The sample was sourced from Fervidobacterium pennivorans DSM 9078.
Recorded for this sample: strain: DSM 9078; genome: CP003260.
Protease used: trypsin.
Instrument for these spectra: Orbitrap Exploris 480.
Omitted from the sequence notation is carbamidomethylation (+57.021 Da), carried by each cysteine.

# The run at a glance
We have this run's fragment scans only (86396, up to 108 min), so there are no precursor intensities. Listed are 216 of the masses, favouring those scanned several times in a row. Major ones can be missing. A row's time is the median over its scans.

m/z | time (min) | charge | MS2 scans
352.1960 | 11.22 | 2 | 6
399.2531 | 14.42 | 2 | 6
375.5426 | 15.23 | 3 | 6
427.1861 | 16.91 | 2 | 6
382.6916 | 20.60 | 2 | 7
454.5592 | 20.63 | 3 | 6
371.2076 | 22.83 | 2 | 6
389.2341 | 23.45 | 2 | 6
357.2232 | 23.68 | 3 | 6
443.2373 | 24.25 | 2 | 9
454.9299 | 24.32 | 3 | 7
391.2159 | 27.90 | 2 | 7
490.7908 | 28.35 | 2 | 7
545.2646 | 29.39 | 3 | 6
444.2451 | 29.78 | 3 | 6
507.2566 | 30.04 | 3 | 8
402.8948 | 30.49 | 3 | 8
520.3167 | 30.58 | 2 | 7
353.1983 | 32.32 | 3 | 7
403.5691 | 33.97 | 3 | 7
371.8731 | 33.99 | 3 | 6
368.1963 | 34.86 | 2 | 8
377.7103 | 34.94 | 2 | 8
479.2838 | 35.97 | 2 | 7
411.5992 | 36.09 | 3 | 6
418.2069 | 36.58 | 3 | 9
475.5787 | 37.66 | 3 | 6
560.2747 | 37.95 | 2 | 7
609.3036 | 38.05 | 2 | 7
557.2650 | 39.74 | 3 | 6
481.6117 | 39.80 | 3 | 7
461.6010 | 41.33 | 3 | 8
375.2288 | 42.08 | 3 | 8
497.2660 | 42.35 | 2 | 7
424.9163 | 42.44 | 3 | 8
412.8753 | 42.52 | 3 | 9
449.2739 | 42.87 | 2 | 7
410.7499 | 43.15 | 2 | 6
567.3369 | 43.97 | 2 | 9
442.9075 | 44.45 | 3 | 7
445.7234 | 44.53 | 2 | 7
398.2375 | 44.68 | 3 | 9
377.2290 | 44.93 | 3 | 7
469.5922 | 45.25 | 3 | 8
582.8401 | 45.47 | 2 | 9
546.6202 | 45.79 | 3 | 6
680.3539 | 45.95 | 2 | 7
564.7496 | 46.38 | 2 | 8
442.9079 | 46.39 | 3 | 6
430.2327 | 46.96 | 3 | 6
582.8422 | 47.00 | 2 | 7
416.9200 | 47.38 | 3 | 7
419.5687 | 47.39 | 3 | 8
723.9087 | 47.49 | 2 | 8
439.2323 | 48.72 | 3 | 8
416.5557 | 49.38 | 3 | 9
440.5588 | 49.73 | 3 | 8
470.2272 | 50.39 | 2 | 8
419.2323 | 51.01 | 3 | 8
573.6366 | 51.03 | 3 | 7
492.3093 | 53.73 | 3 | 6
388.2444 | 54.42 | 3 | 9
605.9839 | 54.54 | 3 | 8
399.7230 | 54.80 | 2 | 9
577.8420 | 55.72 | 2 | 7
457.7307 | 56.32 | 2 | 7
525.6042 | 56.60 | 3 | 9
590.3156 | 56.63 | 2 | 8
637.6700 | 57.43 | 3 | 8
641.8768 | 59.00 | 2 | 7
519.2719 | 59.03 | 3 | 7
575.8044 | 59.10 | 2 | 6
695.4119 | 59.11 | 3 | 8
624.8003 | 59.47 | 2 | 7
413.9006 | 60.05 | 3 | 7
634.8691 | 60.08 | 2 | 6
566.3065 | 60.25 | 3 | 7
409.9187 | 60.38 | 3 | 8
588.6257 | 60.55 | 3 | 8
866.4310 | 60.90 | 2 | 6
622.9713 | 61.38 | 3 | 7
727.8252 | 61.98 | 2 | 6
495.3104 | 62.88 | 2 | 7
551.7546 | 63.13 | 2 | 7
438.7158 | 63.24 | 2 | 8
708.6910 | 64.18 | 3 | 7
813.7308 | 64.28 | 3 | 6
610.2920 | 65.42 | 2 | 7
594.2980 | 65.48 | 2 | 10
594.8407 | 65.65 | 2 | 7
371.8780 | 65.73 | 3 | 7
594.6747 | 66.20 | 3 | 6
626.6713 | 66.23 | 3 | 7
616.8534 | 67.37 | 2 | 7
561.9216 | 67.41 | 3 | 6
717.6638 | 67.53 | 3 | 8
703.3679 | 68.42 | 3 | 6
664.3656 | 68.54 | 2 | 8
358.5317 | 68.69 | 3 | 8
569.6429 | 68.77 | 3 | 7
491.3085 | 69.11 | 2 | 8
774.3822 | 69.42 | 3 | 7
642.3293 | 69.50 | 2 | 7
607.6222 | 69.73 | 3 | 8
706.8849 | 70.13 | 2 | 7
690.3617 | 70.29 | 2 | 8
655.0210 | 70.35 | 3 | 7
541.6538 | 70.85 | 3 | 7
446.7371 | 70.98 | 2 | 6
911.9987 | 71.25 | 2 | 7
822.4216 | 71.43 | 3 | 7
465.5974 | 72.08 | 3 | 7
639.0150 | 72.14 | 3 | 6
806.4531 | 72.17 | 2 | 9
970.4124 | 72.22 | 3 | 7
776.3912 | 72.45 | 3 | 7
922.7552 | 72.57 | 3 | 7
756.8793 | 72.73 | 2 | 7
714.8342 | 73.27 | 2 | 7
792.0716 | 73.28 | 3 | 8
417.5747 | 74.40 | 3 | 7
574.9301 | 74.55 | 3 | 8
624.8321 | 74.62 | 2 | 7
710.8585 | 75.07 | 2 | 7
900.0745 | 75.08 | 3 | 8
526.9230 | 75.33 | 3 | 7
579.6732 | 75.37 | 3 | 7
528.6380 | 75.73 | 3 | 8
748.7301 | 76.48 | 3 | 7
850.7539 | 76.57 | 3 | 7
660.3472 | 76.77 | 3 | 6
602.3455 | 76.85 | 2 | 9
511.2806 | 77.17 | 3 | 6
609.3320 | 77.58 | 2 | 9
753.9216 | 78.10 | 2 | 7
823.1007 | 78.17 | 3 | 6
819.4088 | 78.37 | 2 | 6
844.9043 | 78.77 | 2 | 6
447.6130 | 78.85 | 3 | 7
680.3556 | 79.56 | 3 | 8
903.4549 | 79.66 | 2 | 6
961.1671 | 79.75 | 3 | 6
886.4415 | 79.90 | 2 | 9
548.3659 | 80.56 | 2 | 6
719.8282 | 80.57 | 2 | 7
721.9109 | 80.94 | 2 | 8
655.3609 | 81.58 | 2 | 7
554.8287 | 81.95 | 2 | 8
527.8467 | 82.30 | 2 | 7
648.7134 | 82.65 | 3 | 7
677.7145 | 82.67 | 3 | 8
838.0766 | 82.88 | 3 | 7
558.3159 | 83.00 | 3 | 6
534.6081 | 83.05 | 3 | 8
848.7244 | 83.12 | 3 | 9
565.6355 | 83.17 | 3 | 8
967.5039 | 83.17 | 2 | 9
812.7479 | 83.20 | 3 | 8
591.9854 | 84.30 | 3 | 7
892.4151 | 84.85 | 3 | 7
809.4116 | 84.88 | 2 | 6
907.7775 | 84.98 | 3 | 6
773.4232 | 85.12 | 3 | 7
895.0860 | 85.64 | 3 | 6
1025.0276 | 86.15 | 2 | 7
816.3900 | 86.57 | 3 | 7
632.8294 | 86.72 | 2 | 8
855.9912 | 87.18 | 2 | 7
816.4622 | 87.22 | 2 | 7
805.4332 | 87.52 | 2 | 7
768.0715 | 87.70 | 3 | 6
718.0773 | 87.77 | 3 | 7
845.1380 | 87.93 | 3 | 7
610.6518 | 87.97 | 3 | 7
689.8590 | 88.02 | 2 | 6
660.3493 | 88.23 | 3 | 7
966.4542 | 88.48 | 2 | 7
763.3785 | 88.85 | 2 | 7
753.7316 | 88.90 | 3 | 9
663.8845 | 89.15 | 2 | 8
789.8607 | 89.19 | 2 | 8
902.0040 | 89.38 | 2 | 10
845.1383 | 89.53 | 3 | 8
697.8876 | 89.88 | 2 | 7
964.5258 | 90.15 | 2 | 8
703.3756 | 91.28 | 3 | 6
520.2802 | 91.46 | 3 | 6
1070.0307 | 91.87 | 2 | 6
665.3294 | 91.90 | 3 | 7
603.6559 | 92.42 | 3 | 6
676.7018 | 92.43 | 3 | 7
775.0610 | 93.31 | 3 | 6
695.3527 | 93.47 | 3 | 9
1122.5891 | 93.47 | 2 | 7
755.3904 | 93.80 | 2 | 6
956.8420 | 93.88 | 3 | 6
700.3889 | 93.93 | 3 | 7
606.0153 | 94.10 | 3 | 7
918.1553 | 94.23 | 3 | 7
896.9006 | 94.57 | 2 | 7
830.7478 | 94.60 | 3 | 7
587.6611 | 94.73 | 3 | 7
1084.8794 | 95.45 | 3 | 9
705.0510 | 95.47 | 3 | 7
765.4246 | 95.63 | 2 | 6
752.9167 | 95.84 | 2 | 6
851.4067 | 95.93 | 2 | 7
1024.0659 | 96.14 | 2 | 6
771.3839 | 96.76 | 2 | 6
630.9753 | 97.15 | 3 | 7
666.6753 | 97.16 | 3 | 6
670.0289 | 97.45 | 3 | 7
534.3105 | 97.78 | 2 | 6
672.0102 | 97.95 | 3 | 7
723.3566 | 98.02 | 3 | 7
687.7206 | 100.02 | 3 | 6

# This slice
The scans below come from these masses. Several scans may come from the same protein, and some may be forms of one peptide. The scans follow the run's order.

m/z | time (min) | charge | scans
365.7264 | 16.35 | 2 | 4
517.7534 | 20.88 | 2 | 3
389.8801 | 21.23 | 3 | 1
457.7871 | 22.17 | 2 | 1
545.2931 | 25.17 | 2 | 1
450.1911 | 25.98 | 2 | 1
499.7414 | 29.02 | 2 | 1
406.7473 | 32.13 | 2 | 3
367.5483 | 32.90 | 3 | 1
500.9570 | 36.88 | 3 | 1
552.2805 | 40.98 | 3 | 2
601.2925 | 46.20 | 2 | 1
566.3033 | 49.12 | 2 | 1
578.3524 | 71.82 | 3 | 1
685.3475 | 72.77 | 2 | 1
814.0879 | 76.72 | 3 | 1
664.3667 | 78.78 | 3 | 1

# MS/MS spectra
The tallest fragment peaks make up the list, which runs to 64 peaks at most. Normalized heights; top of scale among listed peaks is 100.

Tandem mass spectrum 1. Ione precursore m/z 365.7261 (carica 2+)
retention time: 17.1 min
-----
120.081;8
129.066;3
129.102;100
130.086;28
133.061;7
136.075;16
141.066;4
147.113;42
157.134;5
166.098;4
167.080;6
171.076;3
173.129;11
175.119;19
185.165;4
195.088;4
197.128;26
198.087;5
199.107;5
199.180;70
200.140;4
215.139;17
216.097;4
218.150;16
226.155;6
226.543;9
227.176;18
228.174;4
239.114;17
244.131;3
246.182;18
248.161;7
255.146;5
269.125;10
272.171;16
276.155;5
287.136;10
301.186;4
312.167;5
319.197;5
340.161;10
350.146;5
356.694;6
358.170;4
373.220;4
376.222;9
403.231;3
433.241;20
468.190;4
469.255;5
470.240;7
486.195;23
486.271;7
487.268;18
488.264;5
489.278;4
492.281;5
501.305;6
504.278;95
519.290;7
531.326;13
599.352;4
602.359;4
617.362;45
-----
Fragment assignments: y1 at 147.11; y2 at 218.15; y3 at 319.20; y4 at 376.22; y5 at 433.24; y6 at 504.28; y7 at 617.36; b2 at 227.18; y1-H2O at 129.10; y1-NH3 at 130.09; y2-H2O at 200.14; y3-H2O at 301.19; y6-H2O at 486.27; y6-NH3^2 at 244.13; y7-H2O at 599.35; a2 at 199.18; int AG at 129.07; int GGT-H2O at 198.09; int GGT at 216.10; int AGGT at 287.14
Possible identities:
1. ILAGGTAK: very high
Source protein: LPP20 lipoprotein (Ferpe_0930, H9UBZ8)

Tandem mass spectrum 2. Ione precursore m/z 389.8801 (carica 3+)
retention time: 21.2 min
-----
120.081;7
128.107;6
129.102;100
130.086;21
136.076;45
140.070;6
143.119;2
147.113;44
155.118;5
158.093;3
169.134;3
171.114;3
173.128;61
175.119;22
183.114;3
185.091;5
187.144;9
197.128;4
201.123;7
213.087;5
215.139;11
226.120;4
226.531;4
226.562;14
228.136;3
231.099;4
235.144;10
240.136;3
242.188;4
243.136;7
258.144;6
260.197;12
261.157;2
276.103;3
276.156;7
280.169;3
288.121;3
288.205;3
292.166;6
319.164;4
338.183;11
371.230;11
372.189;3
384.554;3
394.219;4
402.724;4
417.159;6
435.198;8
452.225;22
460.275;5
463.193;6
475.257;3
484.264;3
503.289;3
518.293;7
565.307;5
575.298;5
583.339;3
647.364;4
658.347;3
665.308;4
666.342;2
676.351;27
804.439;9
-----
Fragment assignments: y1 at 147.11; y2 at 260.20; y4 at 460.28; y5 at 575.30; y6 at 676.35; y7 at 804.44; y7^2 at 402.72; y8^2 at 484.26; b2 at 201.12; y1-H2O at 129.10; y1-NH3 at 130.09; y2-H2O at 242.19; y3-H2O at 371.23; y6-H2O at 658.35; y7-NH3^2 at 394.22; b2-H2O at 183.11; b4-NH3 at 475.26; a2 at 173.13; int TDA at 288.12; int YK at 292.17; int TDAE at 417.16; Imm-Y at 136.08
Possible identities:
1. TVYKTDAELK: very high
Source protein: LPP20 lipoprotein (Ferpe_0930, H9UBZ8)

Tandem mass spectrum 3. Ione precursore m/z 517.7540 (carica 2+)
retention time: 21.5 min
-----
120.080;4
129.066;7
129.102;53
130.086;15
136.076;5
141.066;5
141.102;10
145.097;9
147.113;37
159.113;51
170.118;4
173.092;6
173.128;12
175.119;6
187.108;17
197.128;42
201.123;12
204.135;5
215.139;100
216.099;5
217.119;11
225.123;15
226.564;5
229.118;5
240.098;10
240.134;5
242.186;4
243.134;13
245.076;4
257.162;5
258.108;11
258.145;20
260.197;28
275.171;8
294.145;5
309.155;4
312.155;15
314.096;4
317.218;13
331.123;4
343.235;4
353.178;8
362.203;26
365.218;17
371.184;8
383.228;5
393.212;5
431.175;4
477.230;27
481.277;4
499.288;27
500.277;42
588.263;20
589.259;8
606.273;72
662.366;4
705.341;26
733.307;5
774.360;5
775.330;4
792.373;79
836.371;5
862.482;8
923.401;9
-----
Fragment assignments: y1 at 147.11; y2 at 275.17; y3 at 362.20; y4 at 477.23; y5 at 606.27; y6 at 705.34; y6^2 at 353.18; y7 at 792.37; b2 at 243.13; y1-H2O at 129.10; y1-NH3 at 130.09; y2-H2O at 257.16; y2-NH3 at 258.15; y5-H2O at 588.26; y7-H2O at 774.36; b2-H2O at 225.12; b3-H2O at 312.16; a2 at 215.14; int SV-CO at 159.11; int LS-CO at 173.13; int SV at 187.11; int LS at 201.12; int SQ at 216.10; int VE at 229.12; int ED at 245.08; int DSQ at 331.12; int SVED at 431.18
Possible identities:
1. ELSVEDSQK: very high
Source protein: HIT family hydrolase, diadenosine tetraphosphate hydrolase (Ferpe_1789, H9UE99)

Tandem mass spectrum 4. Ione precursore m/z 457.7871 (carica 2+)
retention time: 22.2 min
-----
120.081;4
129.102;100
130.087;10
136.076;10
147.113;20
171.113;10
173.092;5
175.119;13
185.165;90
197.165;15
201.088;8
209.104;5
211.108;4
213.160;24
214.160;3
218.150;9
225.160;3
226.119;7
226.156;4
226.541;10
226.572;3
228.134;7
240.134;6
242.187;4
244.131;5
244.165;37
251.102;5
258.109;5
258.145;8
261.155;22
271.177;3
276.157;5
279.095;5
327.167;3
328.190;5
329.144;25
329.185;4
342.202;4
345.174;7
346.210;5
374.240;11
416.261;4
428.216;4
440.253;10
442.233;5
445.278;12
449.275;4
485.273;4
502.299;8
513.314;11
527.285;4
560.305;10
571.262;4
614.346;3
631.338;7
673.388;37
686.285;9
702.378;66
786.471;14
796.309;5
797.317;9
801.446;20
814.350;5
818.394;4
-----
Fragment assignments: y1 at 147.11; y2 at 218.15; y3 at 346.21; y4 at 445.28; y5 at 560.31; y6 at 673.39; y7 at 786.47; b2 at 242.19; y1-H2O at 129.10; y1-NH3 at 130.09; y3-NH3 at 329.19; y6-H2O^2 at 328.19; b2-NH3 at 225.16; precursor-NH3^2 at 449.28
Possible identities:
1. KILDVQAK: very high
Source protein: LPP20 lipoprotein (Ferpe_0930, H9UBZ8)
Looks chimeric with: IVAEQINK [z=2] - b2 at 213.16; y2 at 261.16; y3 at 374.24; y4 at 502.30; y5 at 631.34; y6 at 702.38; y7 at 801.45

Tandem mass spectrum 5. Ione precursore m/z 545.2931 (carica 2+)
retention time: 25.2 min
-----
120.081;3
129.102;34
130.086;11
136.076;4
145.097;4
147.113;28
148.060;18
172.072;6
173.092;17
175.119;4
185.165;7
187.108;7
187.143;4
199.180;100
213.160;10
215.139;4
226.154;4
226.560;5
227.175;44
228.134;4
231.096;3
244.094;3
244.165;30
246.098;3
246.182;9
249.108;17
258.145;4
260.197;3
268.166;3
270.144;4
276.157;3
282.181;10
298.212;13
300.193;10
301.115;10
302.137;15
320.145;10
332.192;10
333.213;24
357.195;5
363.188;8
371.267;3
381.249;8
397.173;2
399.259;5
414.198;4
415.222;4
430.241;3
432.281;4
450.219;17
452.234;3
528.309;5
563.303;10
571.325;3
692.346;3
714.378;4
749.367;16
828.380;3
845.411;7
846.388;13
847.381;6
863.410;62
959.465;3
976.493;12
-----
Fragment assignments: y1 at 147.11; y2 at 276.16; y3 at 363.19; y4 at 450.22; y5 at 563.30; y6 at 692.35; y7 at 749.37; y8 at 863.41; y9 at 976.49; b2 at 227.18; y1-H2O at 129.10; y1-NH3 at 130.09; y2-H2O at 258.15; y8-NH3 at 846.39; y9-NH3 at 959.47; a2 at 199.18; int NG at 172.07; int IN at 228.13; int NGE at 301.12; int INGE at 414.20
Possible identities:
1. IINGEISSEK: very high
Source protein: HIT family hydrolase, diadenosine tetraphosphate hydrolase (Ferpe_1789, H9UE99)

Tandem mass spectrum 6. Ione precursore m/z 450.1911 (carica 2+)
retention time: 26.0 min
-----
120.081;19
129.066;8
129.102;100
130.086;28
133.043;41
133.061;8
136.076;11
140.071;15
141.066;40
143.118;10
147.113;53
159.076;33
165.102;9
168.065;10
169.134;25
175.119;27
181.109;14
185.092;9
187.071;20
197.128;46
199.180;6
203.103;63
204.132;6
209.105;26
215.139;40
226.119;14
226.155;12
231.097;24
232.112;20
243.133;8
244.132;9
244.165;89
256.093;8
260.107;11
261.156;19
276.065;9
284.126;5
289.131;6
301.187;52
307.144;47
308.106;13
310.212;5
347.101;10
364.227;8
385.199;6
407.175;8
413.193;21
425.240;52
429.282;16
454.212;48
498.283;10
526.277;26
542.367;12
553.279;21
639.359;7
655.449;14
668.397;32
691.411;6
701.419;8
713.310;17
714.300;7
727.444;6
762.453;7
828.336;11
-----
Fragment assignments: y1 at 147.11; y2 at 307.14; y3 at 454.21; y4 at 553.28; y5 at 713.31; y6 at 828.34; b2 at 187.07; b3 at 347.10; y1-H2O at 129.10; y1-NH3 at 130.09; y2-H2O at 289.13; a2 at 159.08; int CVF at 407.18; Imm-F at 120.08; Imm-C(cam) at 133.04
Possible identities:
1. ADCVFCK: very high
Source protein: HIT family hydrolase, diadenosine tetraphosphate hydrolase (Ferpe_1789, H9UE99)
Looks chimeric with: HAGFIINK [z=2] - b2 at 209.11; y2 at 261.16; b4 at 413.19; b5 at 526.28; b6 at 639.36; y6 at 691.41; y7 at 762.45

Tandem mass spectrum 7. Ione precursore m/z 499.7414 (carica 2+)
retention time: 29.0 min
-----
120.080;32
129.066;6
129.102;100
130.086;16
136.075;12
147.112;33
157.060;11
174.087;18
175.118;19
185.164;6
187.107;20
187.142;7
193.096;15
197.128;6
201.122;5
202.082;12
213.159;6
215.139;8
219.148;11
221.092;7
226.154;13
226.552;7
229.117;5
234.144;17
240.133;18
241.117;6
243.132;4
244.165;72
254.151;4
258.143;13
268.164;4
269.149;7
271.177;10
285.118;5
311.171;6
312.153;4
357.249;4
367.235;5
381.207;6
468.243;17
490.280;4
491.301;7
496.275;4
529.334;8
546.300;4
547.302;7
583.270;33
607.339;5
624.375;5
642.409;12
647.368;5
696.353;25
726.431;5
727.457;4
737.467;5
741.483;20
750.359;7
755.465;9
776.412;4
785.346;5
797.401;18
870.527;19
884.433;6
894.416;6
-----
Fragment assignments: y1 at 147.11; y2 at 234.14; y4 at 468.24; y5 at 583.27; y6 at 696.35; y7 at 797.40; y8 at 884.43; b2 at 202.08; y1-H2O at 129.10; y1-NH3 at 130.09; b3-H2O at 285.12; a2 at 174.09; Imm-F at 120.08
Possible identities:
1. NSTIDSFSK: very high
Source protein: Uncharacterized protein (Ferpe_1157, H9UCL4)
Looks chimeric with: KEVLATLPK [z=2] - y2 at 244.17; b2 at 258.14; y3 at 357.25; y5 at 529.33; y7 at 741.48; b7 at 755.47; y8 at 870.53

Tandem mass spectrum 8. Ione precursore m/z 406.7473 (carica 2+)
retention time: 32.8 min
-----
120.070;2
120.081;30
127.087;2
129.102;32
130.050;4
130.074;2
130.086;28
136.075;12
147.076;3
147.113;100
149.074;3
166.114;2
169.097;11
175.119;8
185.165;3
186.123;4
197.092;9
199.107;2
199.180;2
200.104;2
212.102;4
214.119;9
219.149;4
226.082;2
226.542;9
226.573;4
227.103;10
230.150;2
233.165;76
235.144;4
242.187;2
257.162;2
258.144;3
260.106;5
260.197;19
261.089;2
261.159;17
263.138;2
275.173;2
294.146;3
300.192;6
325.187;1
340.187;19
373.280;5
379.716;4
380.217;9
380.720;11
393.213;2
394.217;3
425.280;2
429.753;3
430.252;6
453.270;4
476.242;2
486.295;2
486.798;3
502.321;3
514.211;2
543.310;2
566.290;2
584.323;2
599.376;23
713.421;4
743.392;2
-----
Fragment assignments: y1 at 147.11; y2 at 260.20; y3 at 373.28; y4 at 502.32; y5 at 599.38; y5^2 at 300.19; y6 at 713.42; b2 at 214.12; y1-H2O at 129.10; y1-NH3 at 130.09; y2-H2O at 242.19; b2-NH3 at 197.09; b3-NH3 at 294.15; a2 at 186.12; int PEI at 340.19; int PEIL at 453.27
Possible identities:
1. VNPEILK: very high
Source protein: LPP20 lipoprotein (Ferpe_0930, H9UBZ8)

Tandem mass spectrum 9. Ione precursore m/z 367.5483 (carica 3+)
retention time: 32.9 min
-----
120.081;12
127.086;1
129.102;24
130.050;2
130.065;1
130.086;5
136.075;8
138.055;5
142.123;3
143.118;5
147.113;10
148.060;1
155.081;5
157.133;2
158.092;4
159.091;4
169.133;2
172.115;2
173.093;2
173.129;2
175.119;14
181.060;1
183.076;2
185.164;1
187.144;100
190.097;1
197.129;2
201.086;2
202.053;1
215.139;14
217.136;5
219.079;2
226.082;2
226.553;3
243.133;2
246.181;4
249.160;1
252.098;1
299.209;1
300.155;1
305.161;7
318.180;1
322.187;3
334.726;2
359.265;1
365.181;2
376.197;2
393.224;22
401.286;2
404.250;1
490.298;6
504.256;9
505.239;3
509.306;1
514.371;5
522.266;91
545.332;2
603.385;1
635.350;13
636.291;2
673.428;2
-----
Fragment assignments: y1 at 147.11; y2 at 246.18; y3 at 359.27; y5 at 545.33; y6 at 673.43; y1-H2O at 129.10; y1-NH3 at 130.09; b2-H2O at 226.08
Possible identities:
1. ENALKDALVK: high
Source protein: LPP20 lipoprotein (Ferpe_0930, H9UBZ8)

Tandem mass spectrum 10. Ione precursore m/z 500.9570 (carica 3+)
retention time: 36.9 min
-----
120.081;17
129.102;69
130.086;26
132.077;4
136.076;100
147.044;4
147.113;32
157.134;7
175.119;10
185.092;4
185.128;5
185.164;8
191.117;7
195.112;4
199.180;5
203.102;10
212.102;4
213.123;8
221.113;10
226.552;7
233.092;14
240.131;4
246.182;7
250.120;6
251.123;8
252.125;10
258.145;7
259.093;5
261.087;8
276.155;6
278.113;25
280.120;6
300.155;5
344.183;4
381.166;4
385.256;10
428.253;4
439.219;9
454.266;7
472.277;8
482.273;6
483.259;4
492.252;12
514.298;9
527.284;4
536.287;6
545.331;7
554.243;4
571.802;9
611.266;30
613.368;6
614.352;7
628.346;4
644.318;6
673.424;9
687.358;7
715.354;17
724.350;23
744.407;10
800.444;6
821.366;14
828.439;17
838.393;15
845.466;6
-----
Compared with scan 9, this peptide measures about 400.23 Da heavier. The peaks in common include that scan's y1, y2, y5 and y6.
Fragment assignments: y1 at 147.11; y2 at 246.18; y5 at 545.33; y6 at 673.42; b5 at 644.32; b6 at 715.35; b7 at 828.44; b9^2 at 536.29; b10^2 at 571.80; b11^2 at 628.35; y1-H2O at 129.10; y1-NH3 at 130.09; b9-H2O^2 at 527.28; a6 at 687.36; a7 at 800.44
Possible identities:
1. LMRENALKDALVK: very high
Source protein: LPP20 lipoprotein (Ferpe_0930, H9UBZ8)

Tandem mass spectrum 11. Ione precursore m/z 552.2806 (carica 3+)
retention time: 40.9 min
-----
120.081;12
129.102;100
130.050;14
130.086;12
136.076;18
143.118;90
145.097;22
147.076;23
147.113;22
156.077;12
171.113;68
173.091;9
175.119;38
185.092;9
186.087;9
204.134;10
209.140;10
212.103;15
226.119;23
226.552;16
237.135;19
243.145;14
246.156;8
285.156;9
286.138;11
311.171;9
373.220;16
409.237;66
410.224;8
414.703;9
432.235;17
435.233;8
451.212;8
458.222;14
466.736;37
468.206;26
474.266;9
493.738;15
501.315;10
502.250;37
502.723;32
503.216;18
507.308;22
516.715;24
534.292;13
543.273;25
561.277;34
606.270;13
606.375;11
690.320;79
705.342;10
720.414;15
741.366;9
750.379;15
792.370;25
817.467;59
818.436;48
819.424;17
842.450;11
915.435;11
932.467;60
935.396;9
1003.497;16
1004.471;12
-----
Against scan 3, this peptide measures about 620.33 Da heavier. The peaks in common include that scan's y1, y5, y6 and y7.
Fragment assignments: y1 at 147.11; y5 at 606.27; y6 at 705.34; y7 at 792.37; b2 at 237.14; b4 at 435.23; b6^2 at 311.17; b7 at 750.38; b8^2 at 432.24; y1-H2O at 129.10; y1-NH3 at 130.09; y3-NH3^2 at 173.09; a2 at 209.14
Possible identities:
1. HVPTVSELSVEDSQK: very high
Source protein: HIT family hydrolase, diadenosine tetraphosphate hydrolase (Ferpe_1789, H9UE99)

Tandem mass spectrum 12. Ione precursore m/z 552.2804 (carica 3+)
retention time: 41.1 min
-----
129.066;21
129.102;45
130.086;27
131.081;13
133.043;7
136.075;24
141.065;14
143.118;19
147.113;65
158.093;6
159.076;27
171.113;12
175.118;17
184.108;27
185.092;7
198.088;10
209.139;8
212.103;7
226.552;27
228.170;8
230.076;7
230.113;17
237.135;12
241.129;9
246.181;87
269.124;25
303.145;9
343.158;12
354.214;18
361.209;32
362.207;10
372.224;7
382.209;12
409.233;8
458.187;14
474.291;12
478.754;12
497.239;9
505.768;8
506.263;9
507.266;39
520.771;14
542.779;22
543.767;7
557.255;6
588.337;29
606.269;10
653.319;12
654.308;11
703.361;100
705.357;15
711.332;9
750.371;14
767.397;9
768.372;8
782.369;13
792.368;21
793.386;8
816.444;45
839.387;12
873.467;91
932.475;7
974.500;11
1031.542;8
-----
Same precursor as scan 11 and at about the same time. Recurring here: that scan's b2, b7, y1, y5 and y7.
Fragment assignments: y1 at 147.11; y3 at 362.21; y5 at 606.27; y7 at 792.37; b2 at 237.14; b7 at 750.37; y1-H2O at 129.10; y1-NH3 at 130.09; y4-H2O^2 at 230.11; b9-H2O at 932.48; b10-H2O at 1031.54; a2 at 209.14
Possible identities:
1. HVPTVSELSVEDSQK: high
Source protein: HIT family hydrolase, diadenosine tetraphosphate hydrolase (Ferpe_1789, H9UE99)
Looks chimeric with: AGTGLDNIDVK [z=2] - b2 at 129.07; y2 at 246.18; y3 at 361.21; y4 at 474.29; y5 at 588.34; y6 at 703.36; y7 at 816.44; y8 at 873.47

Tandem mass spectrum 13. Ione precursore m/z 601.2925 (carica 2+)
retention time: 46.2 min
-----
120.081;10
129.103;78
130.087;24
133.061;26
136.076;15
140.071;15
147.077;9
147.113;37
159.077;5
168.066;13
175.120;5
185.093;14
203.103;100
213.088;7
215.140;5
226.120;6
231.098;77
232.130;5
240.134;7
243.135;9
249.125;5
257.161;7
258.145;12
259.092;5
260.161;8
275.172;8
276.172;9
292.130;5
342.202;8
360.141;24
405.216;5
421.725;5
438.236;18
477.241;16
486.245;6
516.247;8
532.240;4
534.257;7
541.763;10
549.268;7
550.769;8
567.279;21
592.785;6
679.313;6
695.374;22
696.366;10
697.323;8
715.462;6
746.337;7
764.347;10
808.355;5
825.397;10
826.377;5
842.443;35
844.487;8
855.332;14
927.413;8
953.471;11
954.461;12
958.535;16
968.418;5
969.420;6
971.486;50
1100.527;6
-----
Fragment assignments: y1 at 147.11; y4 at 567.28; b2 at 258.15; b3 at 405.22; b4 at 534.26; y1-H2O at 129.10; y1-NH3 at 130.09; y4-H2O at 549.27; y7-NH3 at 927.41; b2-H2O at 240.13; b4-H2O at 516.25; b6-NH3 at 746.34; precursor-NH3^2 at 592.79; Imm-F at 120.08; Imm-Y at 136.08
Possible identities:
1. EKFETQYEK: moderate
Source protein: a variant or close relative of LPP20 lipoprotein (Ferpe_0930, H9UBZ8), if the peptide is right

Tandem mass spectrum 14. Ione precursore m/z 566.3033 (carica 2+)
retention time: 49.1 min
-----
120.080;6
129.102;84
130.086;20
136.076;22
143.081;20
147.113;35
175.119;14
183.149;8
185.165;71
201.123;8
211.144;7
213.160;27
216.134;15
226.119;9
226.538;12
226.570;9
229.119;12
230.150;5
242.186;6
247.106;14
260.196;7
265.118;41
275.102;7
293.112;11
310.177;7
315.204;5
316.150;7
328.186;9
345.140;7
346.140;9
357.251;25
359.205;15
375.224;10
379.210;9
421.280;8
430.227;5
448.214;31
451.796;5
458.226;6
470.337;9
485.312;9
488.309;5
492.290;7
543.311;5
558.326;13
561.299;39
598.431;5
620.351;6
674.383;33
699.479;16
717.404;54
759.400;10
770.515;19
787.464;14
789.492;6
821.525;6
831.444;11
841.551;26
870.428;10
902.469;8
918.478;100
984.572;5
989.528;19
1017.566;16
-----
Fragment assignments: y1 at 175.12; y4 at 448.21; y5 at 561.30; y6 at 674.38; y7 at 787.46; y9 at 989.53; b2 at 143.08; b4 at 345.14; b5 at 458.23; a5 at 430.23
Possible identities:
1. AASDLLIGSER: very high
Source protein: LPP20 lipoprotein (Ferpe_0930, H9UBZ8)
Looks chimeric with: IVSNPQLGFR [z=2] - b2 at 213.16; y3 at 379.21; y4 at 492.29; y5 at 620.35; y6 at 717.40; y7 at 831.44; y8 at 918.48

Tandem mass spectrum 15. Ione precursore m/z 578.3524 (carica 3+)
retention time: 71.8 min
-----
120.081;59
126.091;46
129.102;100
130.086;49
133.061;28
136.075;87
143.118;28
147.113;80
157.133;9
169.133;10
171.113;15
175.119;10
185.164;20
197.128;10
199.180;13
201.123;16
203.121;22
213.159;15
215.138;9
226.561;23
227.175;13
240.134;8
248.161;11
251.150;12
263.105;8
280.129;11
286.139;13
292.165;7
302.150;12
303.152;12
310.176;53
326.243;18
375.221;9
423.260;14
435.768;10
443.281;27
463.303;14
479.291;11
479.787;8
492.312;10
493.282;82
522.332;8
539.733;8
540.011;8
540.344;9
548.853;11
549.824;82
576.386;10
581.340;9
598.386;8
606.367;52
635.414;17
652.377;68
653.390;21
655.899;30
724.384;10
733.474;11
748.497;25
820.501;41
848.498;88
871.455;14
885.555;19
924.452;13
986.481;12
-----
Fragment assignments: y1 at 147.11; y2 at 310.18; y3 at 423.26; y4 at 522.33; y5 at 635.41; y6 at 748.50; y7 at 885.56; y7^2 at 443.28; y14^3 at 540.01; b5 at 581.34; b6 at 652.38; b7^2 at 375.22; b8 at 848.50; b9^2 at 493.28; b10^2 at 549.82; b11^2 at 606.37; b12^2 at 655.90; y1-H2O at 129.10; y1-NH3 at 130.09; y2-H2O at 292.17; a2 at 201.12; a8 at 820.50; int VA-CO at 143.12; int PV-CO at 169.13; int VA at 171.11; int LV-CO at 185.16; int PV at 197.13; int LL-CO at 199.18; int LV at 213.16; int LL at 227.18; int HL at 251.15; int LLV at 326.24; int VHLL at 463.30; Imm-Y at 136.08; y14^3 iso1 at 540.34
Possible identities:
1. DIRPVAPVHLLVIYK: very high
Source protein: HIT family hydrolase, diadenosine tetraphosphate hydrolase (Ferpe_1789, H9UE99)

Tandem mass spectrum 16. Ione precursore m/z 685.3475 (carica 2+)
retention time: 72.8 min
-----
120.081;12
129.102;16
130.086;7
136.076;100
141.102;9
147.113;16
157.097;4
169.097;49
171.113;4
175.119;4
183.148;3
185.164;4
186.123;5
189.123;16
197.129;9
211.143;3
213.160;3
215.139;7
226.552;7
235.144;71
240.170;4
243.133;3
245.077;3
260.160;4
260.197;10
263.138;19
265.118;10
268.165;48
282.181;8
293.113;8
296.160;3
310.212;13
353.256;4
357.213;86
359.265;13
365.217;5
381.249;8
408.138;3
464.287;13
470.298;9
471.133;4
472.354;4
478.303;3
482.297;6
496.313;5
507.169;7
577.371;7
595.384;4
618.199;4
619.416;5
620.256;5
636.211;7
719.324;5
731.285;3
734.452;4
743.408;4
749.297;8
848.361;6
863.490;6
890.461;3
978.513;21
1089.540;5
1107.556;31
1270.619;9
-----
Fragment assignments: y1 at 147.11; y2 at 260.20; y3 at 359.27; y4 at 472.35; y5 at 619.42; y5^2 at 310.21; y7 at 863.49; y8 at 978.51; y9 at 1107.56; y10 at 1270.62; b2 at 263.14; y1-H2O at 129.10; y1-NH3 at 130.09; y9-H2O at 1089.54; a2 at 235.14; int IV-CO at 185.16; int IV at 213.16; int ED at 245.08; int YE-CO at 265.12; int YE at 293.11; int YED at 408.14; int DEDF at 507.17; Imm-F at 120.08; Imm-Y at 136.08
Possible identities:
1. VYEDEDFIVIK: very high
Source protein: HIT family hydrolase, diadenosine tetraphosphate hydrolase (Ferpe_1789, H9UE99)

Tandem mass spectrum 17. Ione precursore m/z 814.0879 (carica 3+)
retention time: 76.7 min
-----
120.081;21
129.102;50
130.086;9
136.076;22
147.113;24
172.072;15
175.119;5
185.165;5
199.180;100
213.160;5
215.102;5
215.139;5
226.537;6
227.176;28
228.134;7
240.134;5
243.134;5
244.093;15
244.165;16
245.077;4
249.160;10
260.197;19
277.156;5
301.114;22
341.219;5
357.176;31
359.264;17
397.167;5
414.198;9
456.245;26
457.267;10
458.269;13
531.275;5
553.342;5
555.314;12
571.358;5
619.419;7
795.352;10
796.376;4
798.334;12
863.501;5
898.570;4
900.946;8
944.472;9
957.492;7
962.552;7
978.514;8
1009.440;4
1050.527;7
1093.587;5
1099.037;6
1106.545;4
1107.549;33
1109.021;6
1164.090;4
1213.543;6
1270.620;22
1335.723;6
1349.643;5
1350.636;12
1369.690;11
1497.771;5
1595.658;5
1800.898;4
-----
Compared with scan 16, the neutral mass is about 1070.56 Da heavier. Recurring here: that scan's y1, y2, y3, y5, y8, y9 and y10.
Fragment assignments: y1 at 147.11; y2 at 260.20; y3 at 359.26; y5 at 619.42; y8 at 978.51; y9 at 1107.55; y10 at 1270.62; y11 at 1369.69; y15 at 1800.90; y15^2 at 900.95; y16^2 at 957.49; y18^2 at 1050.53; y20^2 at 1164.09; b2 at 227.18; b3 at 341.22; y1-H2O at 129.10; y1-NH3 at 130.09; y19-NH3^2 at 1099.04; a2 at 199.18; int NG at 172.07; int IV-CO at 185.17; int IV at 213.16; int EI-CO at 215.14; int IN at 228.13; int EI at 243.13; int ED at 245.08; int NGE at 301.11; int INGE at 414.20; Imm-F at 120.08; Imm-Y at 136.08
Possible identities:
1. IINGEISSEKVYEDEDFIVIK: very high
Source protein: HIT family hydrolase, diadenosine tetraphosphate hydrolase (Ferpe_1789, H9UE99)

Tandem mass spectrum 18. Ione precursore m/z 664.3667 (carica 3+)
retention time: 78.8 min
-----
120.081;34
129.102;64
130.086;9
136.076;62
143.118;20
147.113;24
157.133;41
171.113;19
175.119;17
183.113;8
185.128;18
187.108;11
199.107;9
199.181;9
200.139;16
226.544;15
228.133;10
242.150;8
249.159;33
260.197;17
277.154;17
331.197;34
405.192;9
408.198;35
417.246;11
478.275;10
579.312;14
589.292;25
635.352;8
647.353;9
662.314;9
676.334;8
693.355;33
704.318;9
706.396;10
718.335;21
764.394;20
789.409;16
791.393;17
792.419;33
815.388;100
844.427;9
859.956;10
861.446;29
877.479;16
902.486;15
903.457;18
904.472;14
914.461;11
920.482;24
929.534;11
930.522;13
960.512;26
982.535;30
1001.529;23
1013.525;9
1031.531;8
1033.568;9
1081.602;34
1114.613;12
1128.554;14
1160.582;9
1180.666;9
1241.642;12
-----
Fragment assignments: y1 at 147.11; y3 at 331.20; y5 at 579.31; y6 at 693.36; y7 at 764.39; y8 at 877.48; b2 at 185.13; b7 at 791.39; b9 at 1001.53; b10 at 1114.61; y1-H2O at 129.10; y1-NH3 at 130.09; y6-NH3 at 676.33; y15-NH3^2 at 859.96; a2 at 157.13; Imm-F at 120.08; Imm-Y at 136.08
Possible identities:
1. AIADKYEPLLLANTFPSK: very high
Source protein: LPP20 lipoprotein (Ferpe_0930, H9UBZ8)
Looks chimeric with: AKYGVQVDVIQVNFGDIK [z=3] - b2 at 200.14; y2 at 260.20; b6 at 647.35; y7 at 792.42; b8 at 861.45; y8 at 920.48; b9 at 960.51; y9 at 1033.57

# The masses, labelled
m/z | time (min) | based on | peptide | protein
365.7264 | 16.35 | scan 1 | ILAGGTAK | LPP20 lipoprotein (H9UBZ8)
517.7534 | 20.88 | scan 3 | ELSVEDSQK | HIT family hydrolase, diadenosine tetraphosphate hydrolase (H9UE99)
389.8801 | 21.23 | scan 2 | TVYKTDAELK | LPP20 lipoprotein (H9UBZ8)
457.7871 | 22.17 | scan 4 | KILDVQAK | LPP20 lipoprotein (H9UBZ8)
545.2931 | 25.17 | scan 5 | IINGEISSEK | HIT family hydrolase, diadenosine tetraphosphate hydrolase (H9UE99)
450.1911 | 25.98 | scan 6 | ADCVFCK | HIT family hydrolase, diadenosine tetraphosphate hydrolase (H9UE99)
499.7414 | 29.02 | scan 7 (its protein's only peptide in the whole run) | NSTIDSFSK | Uncharacterized protein (H9UCL4) (rests on one peptide)
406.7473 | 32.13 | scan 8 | VNPEILK | LPP20 lipoprotein (H9UBZ8)
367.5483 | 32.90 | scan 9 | ENALKDALVK | LPP20 lipoprotein (H9UBZ8)
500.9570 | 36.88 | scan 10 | LMRENALKDALVK | LPP20 lipoprotein (H9UBZ8)
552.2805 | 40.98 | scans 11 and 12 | HVPTVSELSVEDSQK | HIT family hydrolase, diadenosine tetraphosphate hydrolase (H9UE99)
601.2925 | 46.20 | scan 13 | EKFETQYEK (uncertain) | a variant or close relative of LPP20 lipoprotein (H9UBZ8), if the peptide is right
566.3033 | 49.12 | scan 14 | AASDLLIGSER | LPP20 lipoprotein (H9UBZ8)
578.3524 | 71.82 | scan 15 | DIRPVAPVHLLVIYK | HIT family hydrolase, diadenosine tetraphosphate hydrolase (H9UE99)
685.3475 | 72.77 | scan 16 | VYEDEDFIVIK | HIT family hydrolase, diadenosine tetraphosphate hydrolase (H9UE99)
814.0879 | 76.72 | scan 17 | IINGEISSEKVYEDEDFIVIK | HIT family hydrolase, diadenosine tetraphosphate hydrolase (H9UE99)
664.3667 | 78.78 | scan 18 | AIADKYEPLLLANTFPSK | LPP20 lipoprotein (H9UBZ8)

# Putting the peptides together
- Scans 1, 2, 4, 8, 9, 10, 14 and 18: 8 peptides of LPP20 lipoprotein (Ferpe_0930, H9UBZ8). These scans cover residues 233-250, 403-427, 434-446, 451-461 and 558-565 of its 743 residues. Scan 13 may belong here too.
- Scans 3, 5, 6, 11, 12, 15, 16 and 17: 7 peptides of HIT family hydrolase, diadenosine tetraphosphate hydrolase (Ferpe_1789, H9UE99). These scans cover residues 2-44 and 46-60 of its 111 residues.